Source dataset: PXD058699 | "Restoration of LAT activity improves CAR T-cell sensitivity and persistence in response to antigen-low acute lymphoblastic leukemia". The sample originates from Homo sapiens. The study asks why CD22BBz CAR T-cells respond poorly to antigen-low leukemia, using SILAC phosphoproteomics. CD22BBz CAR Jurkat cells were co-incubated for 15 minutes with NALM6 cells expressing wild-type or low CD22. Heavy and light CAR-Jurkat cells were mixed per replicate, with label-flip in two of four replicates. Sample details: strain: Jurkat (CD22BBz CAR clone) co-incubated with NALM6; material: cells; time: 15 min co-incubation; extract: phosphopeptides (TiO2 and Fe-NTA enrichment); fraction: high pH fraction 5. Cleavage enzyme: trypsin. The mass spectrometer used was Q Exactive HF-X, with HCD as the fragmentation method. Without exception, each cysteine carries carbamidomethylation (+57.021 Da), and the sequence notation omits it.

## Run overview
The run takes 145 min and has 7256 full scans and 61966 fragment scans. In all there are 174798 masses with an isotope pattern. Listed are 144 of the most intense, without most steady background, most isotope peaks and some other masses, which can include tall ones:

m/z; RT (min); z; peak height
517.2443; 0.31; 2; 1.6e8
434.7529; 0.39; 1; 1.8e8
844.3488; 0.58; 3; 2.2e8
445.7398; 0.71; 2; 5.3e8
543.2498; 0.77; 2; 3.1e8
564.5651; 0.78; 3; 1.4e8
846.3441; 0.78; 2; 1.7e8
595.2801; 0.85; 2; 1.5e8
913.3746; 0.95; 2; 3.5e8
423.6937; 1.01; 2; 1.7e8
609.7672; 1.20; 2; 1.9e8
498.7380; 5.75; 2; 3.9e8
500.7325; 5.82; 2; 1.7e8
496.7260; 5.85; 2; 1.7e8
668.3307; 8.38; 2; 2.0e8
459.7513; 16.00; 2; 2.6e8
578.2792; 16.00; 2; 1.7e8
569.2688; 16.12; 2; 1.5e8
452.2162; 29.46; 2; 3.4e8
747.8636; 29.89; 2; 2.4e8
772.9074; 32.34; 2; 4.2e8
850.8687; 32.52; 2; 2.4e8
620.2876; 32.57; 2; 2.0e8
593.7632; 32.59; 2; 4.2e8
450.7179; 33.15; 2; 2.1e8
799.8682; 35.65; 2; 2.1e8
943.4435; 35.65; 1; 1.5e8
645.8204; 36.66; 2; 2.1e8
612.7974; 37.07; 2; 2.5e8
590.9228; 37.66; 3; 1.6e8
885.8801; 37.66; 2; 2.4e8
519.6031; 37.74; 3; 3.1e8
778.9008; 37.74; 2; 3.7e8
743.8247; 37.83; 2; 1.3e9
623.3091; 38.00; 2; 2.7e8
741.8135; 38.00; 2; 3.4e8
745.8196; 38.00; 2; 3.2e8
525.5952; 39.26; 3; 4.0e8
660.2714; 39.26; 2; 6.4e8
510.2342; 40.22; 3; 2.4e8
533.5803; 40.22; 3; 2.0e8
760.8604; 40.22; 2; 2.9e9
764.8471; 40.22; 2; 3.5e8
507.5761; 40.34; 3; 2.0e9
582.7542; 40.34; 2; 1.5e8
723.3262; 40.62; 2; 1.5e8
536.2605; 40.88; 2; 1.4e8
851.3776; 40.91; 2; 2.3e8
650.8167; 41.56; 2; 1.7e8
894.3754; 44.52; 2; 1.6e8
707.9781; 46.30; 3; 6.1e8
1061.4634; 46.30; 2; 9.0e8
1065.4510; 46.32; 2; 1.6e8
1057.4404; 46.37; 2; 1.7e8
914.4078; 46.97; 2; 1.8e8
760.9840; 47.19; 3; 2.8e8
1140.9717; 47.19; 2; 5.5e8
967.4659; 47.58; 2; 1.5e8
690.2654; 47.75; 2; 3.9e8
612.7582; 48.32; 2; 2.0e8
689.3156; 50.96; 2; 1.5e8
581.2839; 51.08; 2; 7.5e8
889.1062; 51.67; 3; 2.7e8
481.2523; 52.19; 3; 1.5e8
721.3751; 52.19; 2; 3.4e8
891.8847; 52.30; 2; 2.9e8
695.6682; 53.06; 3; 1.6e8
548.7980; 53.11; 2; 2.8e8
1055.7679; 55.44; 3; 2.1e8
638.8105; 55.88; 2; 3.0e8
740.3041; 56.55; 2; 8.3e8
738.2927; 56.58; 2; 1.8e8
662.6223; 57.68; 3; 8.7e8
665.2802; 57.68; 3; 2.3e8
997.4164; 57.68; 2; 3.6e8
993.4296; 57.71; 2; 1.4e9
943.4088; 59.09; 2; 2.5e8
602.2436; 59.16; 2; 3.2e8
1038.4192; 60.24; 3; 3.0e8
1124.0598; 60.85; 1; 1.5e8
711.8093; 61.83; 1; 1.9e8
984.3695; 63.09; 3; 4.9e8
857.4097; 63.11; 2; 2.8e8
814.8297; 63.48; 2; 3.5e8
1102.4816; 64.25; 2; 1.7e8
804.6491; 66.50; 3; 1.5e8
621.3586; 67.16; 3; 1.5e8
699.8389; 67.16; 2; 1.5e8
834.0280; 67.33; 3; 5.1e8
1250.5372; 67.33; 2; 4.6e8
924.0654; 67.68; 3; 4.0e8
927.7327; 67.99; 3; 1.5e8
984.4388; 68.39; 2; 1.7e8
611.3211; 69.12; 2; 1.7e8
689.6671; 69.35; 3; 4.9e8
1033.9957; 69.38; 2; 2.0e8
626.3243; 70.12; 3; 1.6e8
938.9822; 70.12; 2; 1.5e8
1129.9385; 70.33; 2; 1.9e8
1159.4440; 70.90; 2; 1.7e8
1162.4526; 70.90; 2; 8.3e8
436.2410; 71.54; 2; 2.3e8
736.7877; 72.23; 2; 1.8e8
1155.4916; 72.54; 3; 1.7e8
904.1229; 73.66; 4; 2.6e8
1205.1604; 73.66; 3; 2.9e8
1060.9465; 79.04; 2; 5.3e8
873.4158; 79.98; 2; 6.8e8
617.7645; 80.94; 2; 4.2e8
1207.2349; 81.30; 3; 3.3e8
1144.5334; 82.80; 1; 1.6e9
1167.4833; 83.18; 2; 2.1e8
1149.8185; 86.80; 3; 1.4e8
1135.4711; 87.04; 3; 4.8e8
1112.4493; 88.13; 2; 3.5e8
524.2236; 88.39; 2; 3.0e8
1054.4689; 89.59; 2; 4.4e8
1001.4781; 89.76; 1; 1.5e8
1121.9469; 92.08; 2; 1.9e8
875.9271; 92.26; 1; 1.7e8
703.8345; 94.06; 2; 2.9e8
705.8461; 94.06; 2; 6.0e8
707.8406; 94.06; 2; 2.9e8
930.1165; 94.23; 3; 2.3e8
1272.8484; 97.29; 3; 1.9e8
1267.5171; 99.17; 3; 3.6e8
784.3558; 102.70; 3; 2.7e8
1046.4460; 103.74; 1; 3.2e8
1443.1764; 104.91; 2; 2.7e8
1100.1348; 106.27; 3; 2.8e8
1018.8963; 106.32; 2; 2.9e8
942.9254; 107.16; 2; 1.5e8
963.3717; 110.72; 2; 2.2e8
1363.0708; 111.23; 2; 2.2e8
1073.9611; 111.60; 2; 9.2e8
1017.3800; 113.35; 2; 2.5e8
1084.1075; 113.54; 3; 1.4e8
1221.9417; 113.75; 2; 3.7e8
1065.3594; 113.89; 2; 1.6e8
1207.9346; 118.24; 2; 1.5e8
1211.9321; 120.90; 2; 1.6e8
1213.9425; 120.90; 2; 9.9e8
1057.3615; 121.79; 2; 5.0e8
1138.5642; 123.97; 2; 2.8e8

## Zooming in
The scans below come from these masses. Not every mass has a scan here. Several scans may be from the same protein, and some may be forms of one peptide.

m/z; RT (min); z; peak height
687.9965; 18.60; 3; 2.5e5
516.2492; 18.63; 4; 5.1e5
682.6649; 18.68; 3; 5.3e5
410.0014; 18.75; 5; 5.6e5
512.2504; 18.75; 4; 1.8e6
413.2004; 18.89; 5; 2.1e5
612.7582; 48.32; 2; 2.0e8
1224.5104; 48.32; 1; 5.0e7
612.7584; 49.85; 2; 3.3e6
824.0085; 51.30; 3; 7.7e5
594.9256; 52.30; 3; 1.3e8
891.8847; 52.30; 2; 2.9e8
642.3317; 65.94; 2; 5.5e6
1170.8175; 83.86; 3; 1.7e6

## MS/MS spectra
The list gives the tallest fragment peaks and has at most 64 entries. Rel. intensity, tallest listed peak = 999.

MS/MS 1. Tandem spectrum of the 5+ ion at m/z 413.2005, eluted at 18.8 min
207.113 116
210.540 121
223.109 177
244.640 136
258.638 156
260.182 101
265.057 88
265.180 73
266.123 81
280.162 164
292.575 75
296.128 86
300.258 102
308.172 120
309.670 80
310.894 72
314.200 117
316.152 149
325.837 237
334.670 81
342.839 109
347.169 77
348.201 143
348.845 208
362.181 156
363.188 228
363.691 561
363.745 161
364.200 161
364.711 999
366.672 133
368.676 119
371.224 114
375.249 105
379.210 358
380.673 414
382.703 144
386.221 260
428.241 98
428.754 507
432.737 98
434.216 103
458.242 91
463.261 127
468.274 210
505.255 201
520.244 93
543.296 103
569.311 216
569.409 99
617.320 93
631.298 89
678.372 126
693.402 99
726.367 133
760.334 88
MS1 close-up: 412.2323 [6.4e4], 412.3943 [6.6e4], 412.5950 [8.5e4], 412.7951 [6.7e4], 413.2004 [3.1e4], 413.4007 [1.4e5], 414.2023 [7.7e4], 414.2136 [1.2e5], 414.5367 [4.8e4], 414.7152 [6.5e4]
Peak assignments:
  314.200 y2 +YK[Label:2H(4)]
  371.224 y3 +G
  468.274 y4 +P
  428.754 y7^2+ +PR[Label:13C(6)]E
  308.172 b3 +HGL
  379.210 b4 +A
  258.638 b5^2+ +H
  631.298 b6 +D
  316.152 b6^2+
  760.334 b7 +E
  380.673 b7^2+
  520.244 b9^2+ +M[Oxidation]K[Label:2H(4)]
  347.169 b9^3+
  463.261 y8-H3PO4^2+
  569.311 y9-H2O^2+
  543.296 internal PR[Label:13C(6)]EPG
Best candidate: HGLAHDEM[Oxidation]K[Label:2H(4)]S[Phospho]PR[Label:13C(6)]EPGYK[Label:2H(4)], firm

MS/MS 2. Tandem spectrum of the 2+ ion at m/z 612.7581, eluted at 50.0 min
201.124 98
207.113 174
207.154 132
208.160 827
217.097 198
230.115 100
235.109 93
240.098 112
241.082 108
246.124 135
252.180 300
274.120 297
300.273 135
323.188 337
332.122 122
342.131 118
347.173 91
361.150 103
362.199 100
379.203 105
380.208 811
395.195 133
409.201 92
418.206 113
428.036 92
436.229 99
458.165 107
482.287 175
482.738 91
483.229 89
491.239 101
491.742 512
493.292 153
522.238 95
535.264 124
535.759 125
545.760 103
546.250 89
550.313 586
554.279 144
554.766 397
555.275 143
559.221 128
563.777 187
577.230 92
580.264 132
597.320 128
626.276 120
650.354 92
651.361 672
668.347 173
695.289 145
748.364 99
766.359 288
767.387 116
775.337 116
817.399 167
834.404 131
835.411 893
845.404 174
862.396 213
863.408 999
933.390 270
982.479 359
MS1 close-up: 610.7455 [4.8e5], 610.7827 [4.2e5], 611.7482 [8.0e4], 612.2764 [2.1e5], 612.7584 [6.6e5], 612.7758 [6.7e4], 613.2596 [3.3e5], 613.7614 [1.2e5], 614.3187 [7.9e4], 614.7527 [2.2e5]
Peak assignments:
  208.160 y2 +GK[Label:2H(4)]
  323.188 y3 +D
  380.208 y4 +G
  493.292 y5 +L
  550.313 y6 +G
  651.361 y7 +T
  933.390 y9 +S[Phospho]D
  362.199 y4-H2O
  835.411 y9-H3PO4
  418.206 y9-H3PO4^2+
  982.479 y10-H3PO4
  491.742 y10-H3PO4^2+
  535.264 y11-H3PO4^2+
  274.120 b3-H2O
  361.150 b4-H3PO4
  577.230 b6-H3PO4
  207.113 internal SF-CO
  217.097 internal SF-H2O
  235.109 internal SF
Best candidate: GSFS[Phospho]DTGLGDGK[Label:2H(4)], firm

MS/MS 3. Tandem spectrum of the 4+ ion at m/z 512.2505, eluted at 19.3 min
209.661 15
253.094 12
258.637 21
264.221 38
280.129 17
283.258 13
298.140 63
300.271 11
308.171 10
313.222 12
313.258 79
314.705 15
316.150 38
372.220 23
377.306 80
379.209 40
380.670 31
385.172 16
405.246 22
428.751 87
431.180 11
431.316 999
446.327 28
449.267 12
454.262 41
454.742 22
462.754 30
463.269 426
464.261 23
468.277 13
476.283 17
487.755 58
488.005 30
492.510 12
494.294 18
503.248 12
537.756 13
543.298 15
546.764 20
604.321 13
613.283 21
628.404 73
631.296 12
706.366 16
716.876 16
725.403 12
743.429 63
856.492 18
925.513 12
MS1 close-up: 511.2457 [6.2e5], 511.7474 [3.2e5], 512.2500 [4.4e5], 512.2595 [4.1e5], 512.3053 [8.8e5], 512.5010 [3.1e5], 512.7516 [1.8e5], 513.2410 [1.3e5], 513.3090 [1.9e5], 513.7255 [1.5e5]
Relative to scan 1, the neutral mass is about 15.99 Da lighter. The peaks in common include that scan's b3, b4, b5^2+, b6, b6^2+, b7^2+, y4 and y7^2+.
Peak assignments:
  468.277 y4
  856.492 y7 +PR[Label:13C(6)]E
  428.751 y7^2+
  308.171 b3 +HGL
  379.209 b4 +A
  258.637 b5^2+ +H
  631.296 b6 +D
  316.150 b6^2+
  380.670 b7^2+ +E
  925.513 y8-H3PO4
  716.876 y12-H3PO4^2+
  613.283 b6-H2O
  503.248 b9-H2O^2+
  546.764 b10-H3PO4^2+
  487.755 parent-H3PO4^4+
  543.298 internal PR[Label:13C(6)]EPG
  706.366 internal PR[Label:13C(6)]EPGY
  488.005 parent-H3PO4^4+ 13C
Best candidate: HGLAHDEMK[Label:2H(4)]S[Phospho]PR[Label:13C(6)]EPGYK[Label:2H(4)], firm

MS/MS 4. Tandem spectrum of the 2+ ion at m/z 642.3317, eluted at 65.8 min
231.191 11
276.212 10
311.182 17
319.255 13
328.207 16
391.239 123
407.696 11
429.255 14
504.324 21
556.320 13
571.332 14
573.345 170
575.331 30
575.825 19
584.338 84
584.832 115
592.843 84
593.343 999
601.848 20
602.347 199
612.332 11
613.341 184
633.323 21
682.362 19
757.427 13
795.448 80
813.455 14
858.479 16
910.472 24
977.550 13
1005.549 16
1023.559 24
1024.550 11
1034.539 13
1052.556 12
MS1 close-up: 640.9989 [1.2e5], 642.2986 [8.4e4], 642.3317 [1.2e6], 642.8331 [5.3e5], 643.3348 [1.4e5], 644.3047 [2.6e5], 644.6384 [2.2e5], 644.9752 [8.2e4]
Peak assignments:
  328.207 y2 +FR[Label:13C(6)]
  429.255 y3 +T
  613.341 y5 +PS
  276.212 b2 +R[Label:13C(6)]I
  391.239 b3 +D
  504.324 b4 +I
  311.182 y2-NH3
  682.362 y6-H3PO4
  795.448 y7-H3PO4
  910.472 y8-H3PO4
  1023.559 y9-H3PO4
  573.345 b5-H3PO4
  757.427 b7-H3PO4
  858.479 b8-H3PO4
  1005.549 b9-H3PO4
  593.343 parent-H3PO4^2+
  633.323 parent-H2O^2+
Best candidate: R[Label:13C(6)]IDIS[Phospho]PSTFR[Label:13C(6)], firm

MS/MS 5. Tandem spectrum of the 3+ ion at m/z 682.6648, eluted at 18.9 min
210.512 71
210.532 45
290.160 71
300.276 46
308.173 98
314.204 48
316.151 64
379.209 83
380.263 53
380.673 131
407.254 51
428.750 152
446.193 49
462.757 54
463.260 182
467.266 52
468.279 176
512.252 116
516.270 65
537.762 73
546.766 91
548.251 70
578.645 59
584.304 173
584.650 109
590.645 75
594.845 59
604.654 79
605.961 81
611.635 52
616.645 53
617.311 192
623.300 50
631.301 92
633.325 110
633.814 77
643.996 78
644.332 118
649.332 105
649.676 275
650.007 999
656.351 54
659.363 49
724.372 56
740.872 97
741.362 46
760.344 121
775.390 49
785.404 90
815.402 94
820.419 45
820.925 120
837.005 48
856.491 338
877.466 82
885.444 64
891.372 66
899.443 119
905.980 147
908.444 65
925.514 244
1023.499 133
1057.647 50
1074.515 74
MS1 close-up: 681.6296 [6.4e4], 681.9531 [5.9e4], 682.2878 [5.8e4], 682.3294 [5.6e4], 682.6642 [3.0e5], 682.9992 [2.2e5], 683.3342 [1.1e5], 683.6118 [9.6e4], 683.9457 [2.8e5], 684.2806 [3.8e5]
Same neutral mass as scan 3, in a different charge state and at about the same time. Shared peaks include that scan's b3, b4, b6, b6^2+, b7^2+, y4, y7 and y7^2+.
Peak assignments:
  314.204 y2 +YK[Label:2H(4)]
  468.279 y4 +PG
  856.491 y7 +PR[Label:13C(6)]E
  428.750 y7^2+
  308.173 b3 +HGL
  379.209 b4 +A
  516.270 b5 +H
  631.301 b6 +D
  316.151 b6^2+
  760.344 b7 +E
  380.673 b7^2+
  891.372 b8 +M
  446.193 b8^2+
  1023.499 b9 +K[Label:2H(4)]
  512.252 b9^2+
  925.514 y8-H3PO4
  463.260 y8-H3PO4^2+
  1057.647 y9-H3PO4
  594.845 y10-H3PO4^2+
  659.363 y11-H3PO4^2+
  785.404 y13-H3PO4^2+
  820.925 y14-H3PO4^2+
  877.466 y15-H3PO4^2+
  905.980 y16-H3PO4^2+
  290.160 b3-H2O
  546.766 b10-H3PO4^2+
  740.872 b13-H3PO4^2+
  899.443 b16-H3PO4^2+
  650.007 parent-H3PO4^3+
Best candidate: HGLAHDEMK[Label:2H(4)]S[Phospho]PR[Label:13C(6)]EPGYK[Label:2H(4)], firm

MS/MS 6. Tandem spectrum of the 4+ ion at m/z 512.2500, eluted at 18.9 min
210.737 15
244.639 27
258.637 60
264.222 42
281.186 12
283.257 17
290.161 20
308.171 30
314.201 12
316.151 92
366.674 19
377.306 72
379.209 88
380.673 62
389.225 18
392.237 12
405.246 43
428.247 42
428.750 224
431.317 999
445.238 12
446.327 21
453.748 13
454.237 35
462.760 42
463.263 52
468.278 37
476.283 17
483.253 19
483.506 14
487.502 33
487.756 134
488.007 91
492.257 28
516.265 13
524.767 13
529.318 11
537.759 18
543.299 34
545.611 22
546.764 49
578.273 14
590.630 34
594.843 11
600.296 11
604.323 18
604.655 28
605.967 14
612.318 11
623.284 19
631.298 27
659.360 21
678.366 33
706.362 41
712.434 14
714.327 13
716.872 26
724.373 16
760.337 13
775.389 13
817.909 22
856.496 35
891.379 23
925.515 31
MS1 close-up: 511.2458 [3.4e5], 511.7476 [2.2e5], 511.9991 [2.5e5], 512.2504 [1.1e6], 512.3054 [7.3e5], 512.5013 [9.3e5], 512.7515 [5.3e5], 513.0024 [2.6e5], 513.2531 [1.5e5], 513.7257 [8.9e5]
The same neutral mass as scan 5, in a different charge state and at about the same time. The peaks in common include that scan's b6^2+, b7, b7^2+, b8, y2, y4, y7 and y7^2+.
Peak assignments:
  314.201 y2 +YK[Label:2H(4)]
  468.278 y4 +PG
  856.496 y7 +PR[Label:13C(6)]E
  428.750 y7^2+
  308.171 b3 +HGL
  379.209 b4 +A
  516.265 b5 +H
  258.637 b5^2+
  631.298 b6 +D
  316.151 b6^2+
  760.337 b7 +E
  380.673 b7^2+
  891.379 b8 +M
  578.273 b15^3+
  925.515 y8-H3PO4
  463.263 y8-H3PO4^2+
  529.318 y9-H3PO4^2+
  594.843 y10-H3PO4^2+
  659.360 y11-H3PO4^2+
  716.872 y12-H3PO4^2+
  290.161 b3-H2O
  546.764 b10-H3PO4^2+
  817.909 b15-H3PO4^2+
  487.756 parent-H3PO4^4+
  389.225 internal PR[Label:13C(6)]E
  543.299 internal PR[Label:13C(6)]EPG
  706.362 internal PR[Label:13C(6)]EPGY
  488.007 parent-H3PO4^4+ 13C
Best candidate: HGLAHDEMK[Label:2H(4)]S[Phospho]PR[Label:13C(6)]EPGYK[Label:2H(4)], firm

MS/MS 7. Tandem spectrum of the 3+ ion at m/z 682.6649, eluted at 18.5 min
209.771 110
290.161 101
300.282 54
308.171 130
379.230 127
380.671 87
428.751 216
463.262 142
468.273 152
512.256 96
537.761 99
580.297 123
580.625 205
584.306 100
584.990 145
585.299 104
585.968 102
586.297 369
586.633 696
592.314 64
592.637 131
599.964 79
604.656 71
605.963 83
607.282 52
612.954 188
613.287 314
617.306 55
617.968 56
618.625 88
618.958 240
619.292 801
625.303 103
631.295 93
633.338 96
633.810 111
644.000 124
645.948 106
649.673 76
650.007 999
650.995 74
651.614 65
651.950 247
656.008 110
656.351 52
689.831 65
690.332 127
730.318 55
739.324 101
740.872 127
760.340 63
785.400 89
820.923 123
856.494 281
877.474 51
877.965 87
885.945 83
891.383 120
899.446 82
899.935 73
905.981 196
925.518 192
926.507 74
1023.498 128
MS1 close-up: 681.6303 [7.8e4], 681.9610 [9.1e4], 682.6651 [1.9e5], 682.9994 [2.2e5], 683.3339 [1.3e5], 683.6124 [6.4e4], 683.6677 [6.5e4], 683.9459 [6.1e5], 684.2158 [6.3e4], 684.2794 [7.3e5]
Same neutral mass as scan 3, at another charge. Shared peaks include scan 3's b3, b6, b7^2+, y4, y7 and y7^2+.
Peak assignments:
  468.273 y4
  856.494 y7 +PR[Label:13C(6)]E
  428.751 y7^2+
  617.968 y15^3+
  308.171 b3 +HGL
  631.295 b6 +AHD
  760.340 b7 +E
  380.671 b7^2+
  891.383 b8 +M
  1023.498 b9 +K[Label:2H(4)]
  512.256 b9^2+
  580.297 y5-NH3
  925.518 y8-H3PO4
  463.262 y8-H3PO4^2+
  785.400 y13-H3PO4^2+
  820.923 y14-H3PO4^2+
  877.474 y15-H3PO4^2+
  905.981 y16-H3PO4^2+
  290.161 b3-H2O
  613.287 b6-H2O
  740.872 b13-H3PO4^2+
  899.446 b16-H3PO4^2+
  650.007 parent-H3PO4^3+
Best candidate: HGLAHDEMK[Label:2H(4)]S[Phospho]PR[Label:13C(6)]EPGYK[Label:2H(4)], firm

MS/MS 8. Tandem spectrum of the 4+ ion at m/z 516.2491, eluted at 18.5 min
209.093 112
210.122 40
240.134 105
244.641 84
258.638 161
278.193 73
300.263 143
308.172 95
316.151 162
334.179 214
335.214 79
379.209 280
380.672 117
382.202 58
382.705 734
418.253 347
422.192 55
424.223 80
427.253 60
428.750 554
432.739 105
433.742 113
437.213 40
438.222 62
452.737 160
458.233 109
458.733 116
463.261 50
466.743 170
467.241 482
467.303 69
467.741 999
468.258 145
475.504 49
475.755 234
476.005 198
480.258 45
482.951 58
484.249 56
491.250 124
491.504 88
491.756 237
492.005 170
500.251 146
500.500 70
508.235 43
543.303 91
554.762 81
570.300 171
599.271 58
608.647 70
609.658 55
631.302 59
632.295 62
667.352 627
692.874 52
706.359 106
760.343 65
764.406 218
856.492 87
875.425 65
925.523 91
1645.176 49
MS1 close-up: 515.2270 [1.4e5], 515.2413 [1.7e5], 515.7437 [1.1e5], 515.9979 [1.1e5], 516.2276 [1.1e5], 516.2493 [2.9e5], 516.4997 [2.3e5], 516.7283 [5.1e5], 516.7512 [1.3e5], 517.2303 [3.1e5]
The same neutral mass as scan 1, in a different charge state and at about the same time. Recurring here: scan 1's b3, b4, b5^2+, b6^2+, b7, b7^2+ and y7^2+.
Peak assignments:
  856.492 y7
  428.750 y7^2+
  308.172 b3 +HGL
  379.209 b4 +A
  258.638 b5^2+ +H
  316.151 b6^2+ +D
  760.343 b7 +E
  380.672 b7^2+
  925.523 y8-H3PO4
  463.261 y8-H3PO4^2+
  554.762 b10-H3PO4^2+
  491.756 parent-H3PO4^4+
  500.251 parent-CH4SO^4+
  437.213 internal LAHD
  706.359 internal PR[Label:13C(6)]EPGY
  492.005 parent-H3PO4^4+ 13C
  500.500 parent-CH4SO^4+ 13C
Best candidate: HGLAHDEM[Oxidation]K[Label:2H(4)]S[Phospho]PR[Label:13C(6)]EPGYK[Label:2H(4)], good

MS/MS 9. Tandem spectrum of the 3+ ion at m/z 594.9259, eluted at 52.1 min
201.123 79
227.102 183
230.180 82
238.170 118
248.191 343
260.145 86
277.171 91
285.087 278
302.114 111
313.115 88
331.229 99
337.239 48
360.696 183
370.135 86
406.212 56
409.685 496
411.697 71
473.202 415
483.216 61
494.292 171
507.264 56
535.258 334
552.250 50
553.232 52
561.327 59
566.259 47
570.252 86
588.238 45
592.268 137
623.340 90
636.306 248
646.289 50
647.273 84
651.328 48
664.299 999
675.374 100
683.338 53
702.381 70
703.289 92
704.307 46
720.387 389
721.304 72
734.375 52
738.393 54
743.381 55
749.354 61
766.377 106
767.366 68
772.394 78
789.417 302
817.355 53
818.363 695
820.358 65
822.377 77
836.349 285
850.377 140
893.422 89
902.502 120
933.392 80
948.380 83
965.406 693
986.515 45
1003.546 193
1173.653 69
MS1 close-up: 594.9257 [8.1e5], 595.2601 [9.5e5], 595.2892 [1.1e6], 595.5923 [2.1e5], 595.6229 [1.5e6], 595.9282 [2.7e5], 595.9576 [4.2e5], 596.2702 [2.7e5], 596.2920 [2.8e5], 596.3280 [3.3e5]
Peak assignments:
  248.191 y2 +PK[Label:2H(4)]
  592.268 y4 +YT[Phospho]
  721.304 y5 +E
  818.363 y6 +P
  409.685 y6^2+
  933.392 y7 +D
  277.171 b2 +NR[Label:13C(6)]
  406.212 b3 +E
  535.258 b4 +E
  664.299 b5 +E
  850.377 b6 +W
  965.406 b7 +D
  230.180 y2-H2O
  331.229 y3-H3PO4
  494.292 y4-H3PO4
  720.387 y6-H3PO4
  360.696 y6-H3PO4^2+
  260.145 b2-NH3
  646.289 b5-H2O
  647.273 b5-NH3
  948.380 b7-NH3
  507.264 a4
  636.306 a5
  227.102 internal PE
  302.114 internal WD
Best candidate: NR[Label:13C(6)]EEEWDPEYT[Phospho]PK[Label:2H(4)], firm

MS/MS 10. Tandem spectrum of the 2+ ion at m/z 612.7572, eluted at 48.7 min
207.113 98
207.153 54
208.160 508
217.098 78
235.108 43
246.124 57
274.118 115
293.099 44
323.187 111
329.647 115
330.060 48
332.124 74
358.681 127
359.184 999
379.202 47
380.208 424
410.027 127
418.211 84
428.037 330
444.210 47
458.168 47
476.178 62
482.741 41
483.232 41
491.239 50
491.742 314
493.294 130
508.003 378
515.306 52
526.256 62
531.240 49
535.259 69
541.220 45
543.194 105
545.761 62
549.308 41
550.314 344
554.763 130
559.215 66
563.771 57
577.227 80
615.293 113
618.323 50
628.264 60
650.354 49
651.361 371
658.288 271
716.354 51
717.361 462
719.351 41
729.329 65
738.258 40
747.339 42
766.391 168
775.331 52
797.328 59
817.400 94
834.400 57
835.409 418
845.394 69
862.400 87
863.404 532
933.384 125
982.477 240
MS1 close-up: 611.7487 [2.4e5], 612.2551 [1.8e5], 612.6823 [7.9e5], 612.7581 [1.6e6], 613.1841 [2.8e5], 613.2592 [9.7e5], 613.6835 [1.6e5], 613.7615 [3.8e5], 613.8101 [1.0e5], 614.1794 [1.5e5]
The same precursor as scan 2. The peaks in common include scan 2's y2, y3, y4, y5, y6, y7 and y9.
Peak assignments:
  208.160 y2 +GK[Label:2H(4)]
  323.187 y3 +D
  380.208 y4 +G
  493.294 y5 +L
  550.314 y6 +G
  651.361 y7 +T
  766.391 y8 +D
  933.384 y9 +S[Phospho]
  835.409 y9-H3PO4
  418.211 y9-H3PO4^2+
  982.477 y10-H3PO4
  491.742 y10-H3PO4^2+
  535.259 y11-H3PO4^2+
  274.118 b3-H2O
  476.178 b5-H3PO4
  577.227 b6-H3PO4
  563.771 parent-H3PO4^2+
Best candidate: GSFS[Phospho]DTGLGDGK[Label:2H(4)], firm

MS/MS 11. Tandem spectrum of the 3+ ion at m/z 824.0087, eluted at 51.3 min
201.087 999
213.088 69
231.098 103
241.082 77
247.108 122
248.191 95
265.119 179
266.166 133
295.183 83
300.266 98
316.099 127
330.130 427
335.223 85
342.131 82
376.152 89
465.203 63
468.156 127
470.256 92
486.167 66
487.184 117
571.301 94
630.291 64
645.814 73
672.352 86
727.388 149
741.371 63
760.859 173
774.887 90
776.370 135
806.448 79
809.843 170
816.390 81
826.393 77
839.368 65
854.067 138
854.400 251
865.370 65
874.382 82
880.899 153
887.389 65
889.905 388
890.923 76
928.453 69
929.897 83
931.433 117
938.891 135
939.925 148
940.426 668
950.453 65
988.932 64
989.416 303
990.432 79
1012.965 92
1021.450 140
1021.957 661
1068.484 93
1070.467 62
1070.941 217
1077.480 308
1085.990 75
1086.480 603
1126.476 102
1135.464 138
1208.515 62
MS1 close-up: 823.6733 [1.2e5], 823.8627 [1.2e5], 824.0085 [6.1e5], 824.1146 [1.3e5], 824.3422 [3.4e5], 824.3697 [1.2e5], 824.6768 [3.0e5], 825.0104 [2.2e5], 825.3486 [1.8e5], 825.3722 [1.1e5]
Peak assignments:
  266.166 y2 +DK[Label:2H(4)]
  470.256 y4 +GF
  571.301 y5 +T
  672.352 y6 +T
  630.291 y10^2+
  809.843 y13^2+ +TEE
  874.382 y14^2+ +E
  938.891 y15^2+ +E
  989.416 y16^2+ +T
  1070.941 y17^2+ +Y
  1135.464 y18^2+ +E
  201.087 b2 +AE
  330.130 b3 +E
  741.371 y7-H3PO4
  645.814 y11-H3PO4^2+
  760.859 y13-H3PO4^2+
  865.370 y14-H2O^2+
  889.905 y15-H3PO4^2+
  929.897 y15-H2O^2+
  940.426 y16-H3PO4^2+
  1021.957 y17-H3PO4^2+
  1086.480 y18-H3PO4^2+
  1126.476 y18-H2O^2+
  213.088 internal TE-H2O
  231.098 internal TE
  247.108 internal YT-H2O
  265.119 internal YT
Best candidate: AEEYTEETEER[Label:13C(6)]EES[Phospho]TTGFDK[Label:2H(4)], good

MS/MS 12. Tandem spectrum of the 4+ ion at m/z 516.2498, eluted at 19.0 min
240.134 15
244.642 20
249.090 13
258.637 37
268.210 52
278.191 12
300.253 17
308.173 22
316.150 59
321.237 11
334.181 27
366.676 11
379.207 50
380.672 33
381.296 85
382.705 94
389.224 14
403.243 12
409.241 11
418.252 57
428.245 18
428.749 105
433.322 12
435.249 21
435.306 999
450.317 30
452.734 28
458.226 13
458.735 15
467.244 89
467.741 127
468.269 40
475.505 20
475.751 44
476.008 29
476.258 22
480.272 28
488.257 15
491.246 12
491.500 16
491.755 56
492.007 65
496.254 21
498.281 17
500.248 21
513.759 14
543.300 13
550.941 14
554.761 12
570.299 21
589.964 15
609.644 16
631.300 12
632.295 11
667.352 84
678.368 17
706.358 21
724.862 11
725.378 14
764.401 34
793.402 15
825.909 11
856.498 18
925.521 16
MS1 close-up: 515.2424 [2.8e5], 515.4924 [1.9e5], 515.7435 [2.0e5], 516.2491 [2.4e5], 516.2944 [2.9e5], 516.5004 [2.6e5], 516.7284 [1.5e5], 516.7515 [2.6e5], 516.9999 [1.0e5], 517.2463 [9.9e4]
Same precursor as scan 8 and at about the same time. Shared peaks include that scan's b3, b4, b5^2+, b6^2+, b7^2+, y7 and y7^2+.
Peak assignments:
  468.269 y4
  856.498 y7 +PR[Label:13C(6)]E
  428.749 y7^2+
  308.173 b3 +HGL
  379.207 b4 +A
  258.637 b5^2+ +H
  631.300 b6 +D
  316.150 b6^2+
  380.672 b7^2+ +E
  925.521 y8-H3PO4
  667.352 y11-H3PO4^2+
  724.862 y12-H3PO4^2+
  793.402 y13-H3PO4^2+
  554.761 b10-H3PO4^2+
  825.909 b15-H3PO4^2+
  491.755 parent-H3PO4^4+
  500.248 parent-CH4SO^4+
  389.224 internal PR[Label:13C(6)]E
  543.300 internal PR[Label:13C(6)]EPG
  706.358 internal PR[Label:13C(6)]EPGY
  492.007 parent-H3PO4^4+ 13C
Best candidate: HGLAHDEM[Oxidation]K[Label:2H(4)]S[Phospho]PR[Label:13C(6)]EPGYK[Label:2H(4)], firm

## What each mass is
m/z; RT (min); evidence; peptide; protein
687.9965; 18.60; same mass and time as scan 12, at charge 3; HGLAHDEM[Oxidation]K[Label:2H(4)]S[Phospho]PR[Label:13C(6)]EPGYK[Label:2H(4)]; THRAP3
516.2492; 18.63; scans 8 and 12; HGLAHDEM[Oxidation]K[Label:2H(4)]S[Phospho]PR[Label:13C(6)]EPGYK[Label:2H(4)]; THRAP3
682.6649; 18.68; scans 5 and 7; HGLAHDEMK[Label:2H(4)]S[Phospho]PR[Label:13C(6)]EPGYK[Label:2H(4)]; THRAP3
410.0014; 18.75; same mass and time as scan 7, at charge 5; HGLAHDEMK[Label:2H(4)]S[Phospho]PR[Label:13C(6)]EPGYK[Label:2H(4)]; THRAP3
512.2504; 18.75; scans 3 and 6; HGLAHDEMK[Label:2H(4)]S[Phospho]PR[Label:13C(6)]EPGYK[Label:2H(4)]; THRAP3
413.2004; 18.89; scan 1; HGLAHDEM[Oxidation]K[Label:2H(4)]S[Phospho]PR[Label:13C(6)]EPGYK[Label:2H(4)]; THRAP3
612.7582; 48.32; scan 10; GSFS[Phospho]DTGLGDGK[Label:2H(4)]; THRAP3
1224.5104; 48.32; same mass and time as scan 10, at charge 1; GSFS[Phospho]DTGLGDGK[Label:2H(4)]; THRAP3
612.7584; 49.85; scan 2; GSFS[Phospho]DTGLGDGK[Label:2H(4)]; THRAP3
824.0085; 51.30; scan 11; AEEYTEETEER[Label:13C(6)]EES[Phospho]TTGFDK[Label:2H(4)]; THRAP3
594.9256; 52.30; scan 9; NR[Label:13C(6)]EEEWDPEYT[Phospho]PK[Label:2H(4)]; THRAP3
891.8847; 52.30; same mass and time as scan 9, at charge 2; NR[Label:13C(6)]EEEWDPEYT[Phospho]PK[Label:2H(4)]; THRAP3
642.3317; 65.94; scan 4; R[Label:13C(6)]IDIS[Phospho]PSTFR[Label:13C(6)]; THRAP3
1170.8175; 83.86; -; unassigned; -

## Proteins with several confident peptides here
- Scans 1, 2, 3, 4, 5, 6, 7, 8, 9, 10, 11 and 12: 5 peptides of Thyroid hormone receptor-associated protein 3 (THRAP3, Q9Y2W1). These scans cover residues 376-387, 678-687, 689-705, 792-811 and 864-876 of its 955 residues.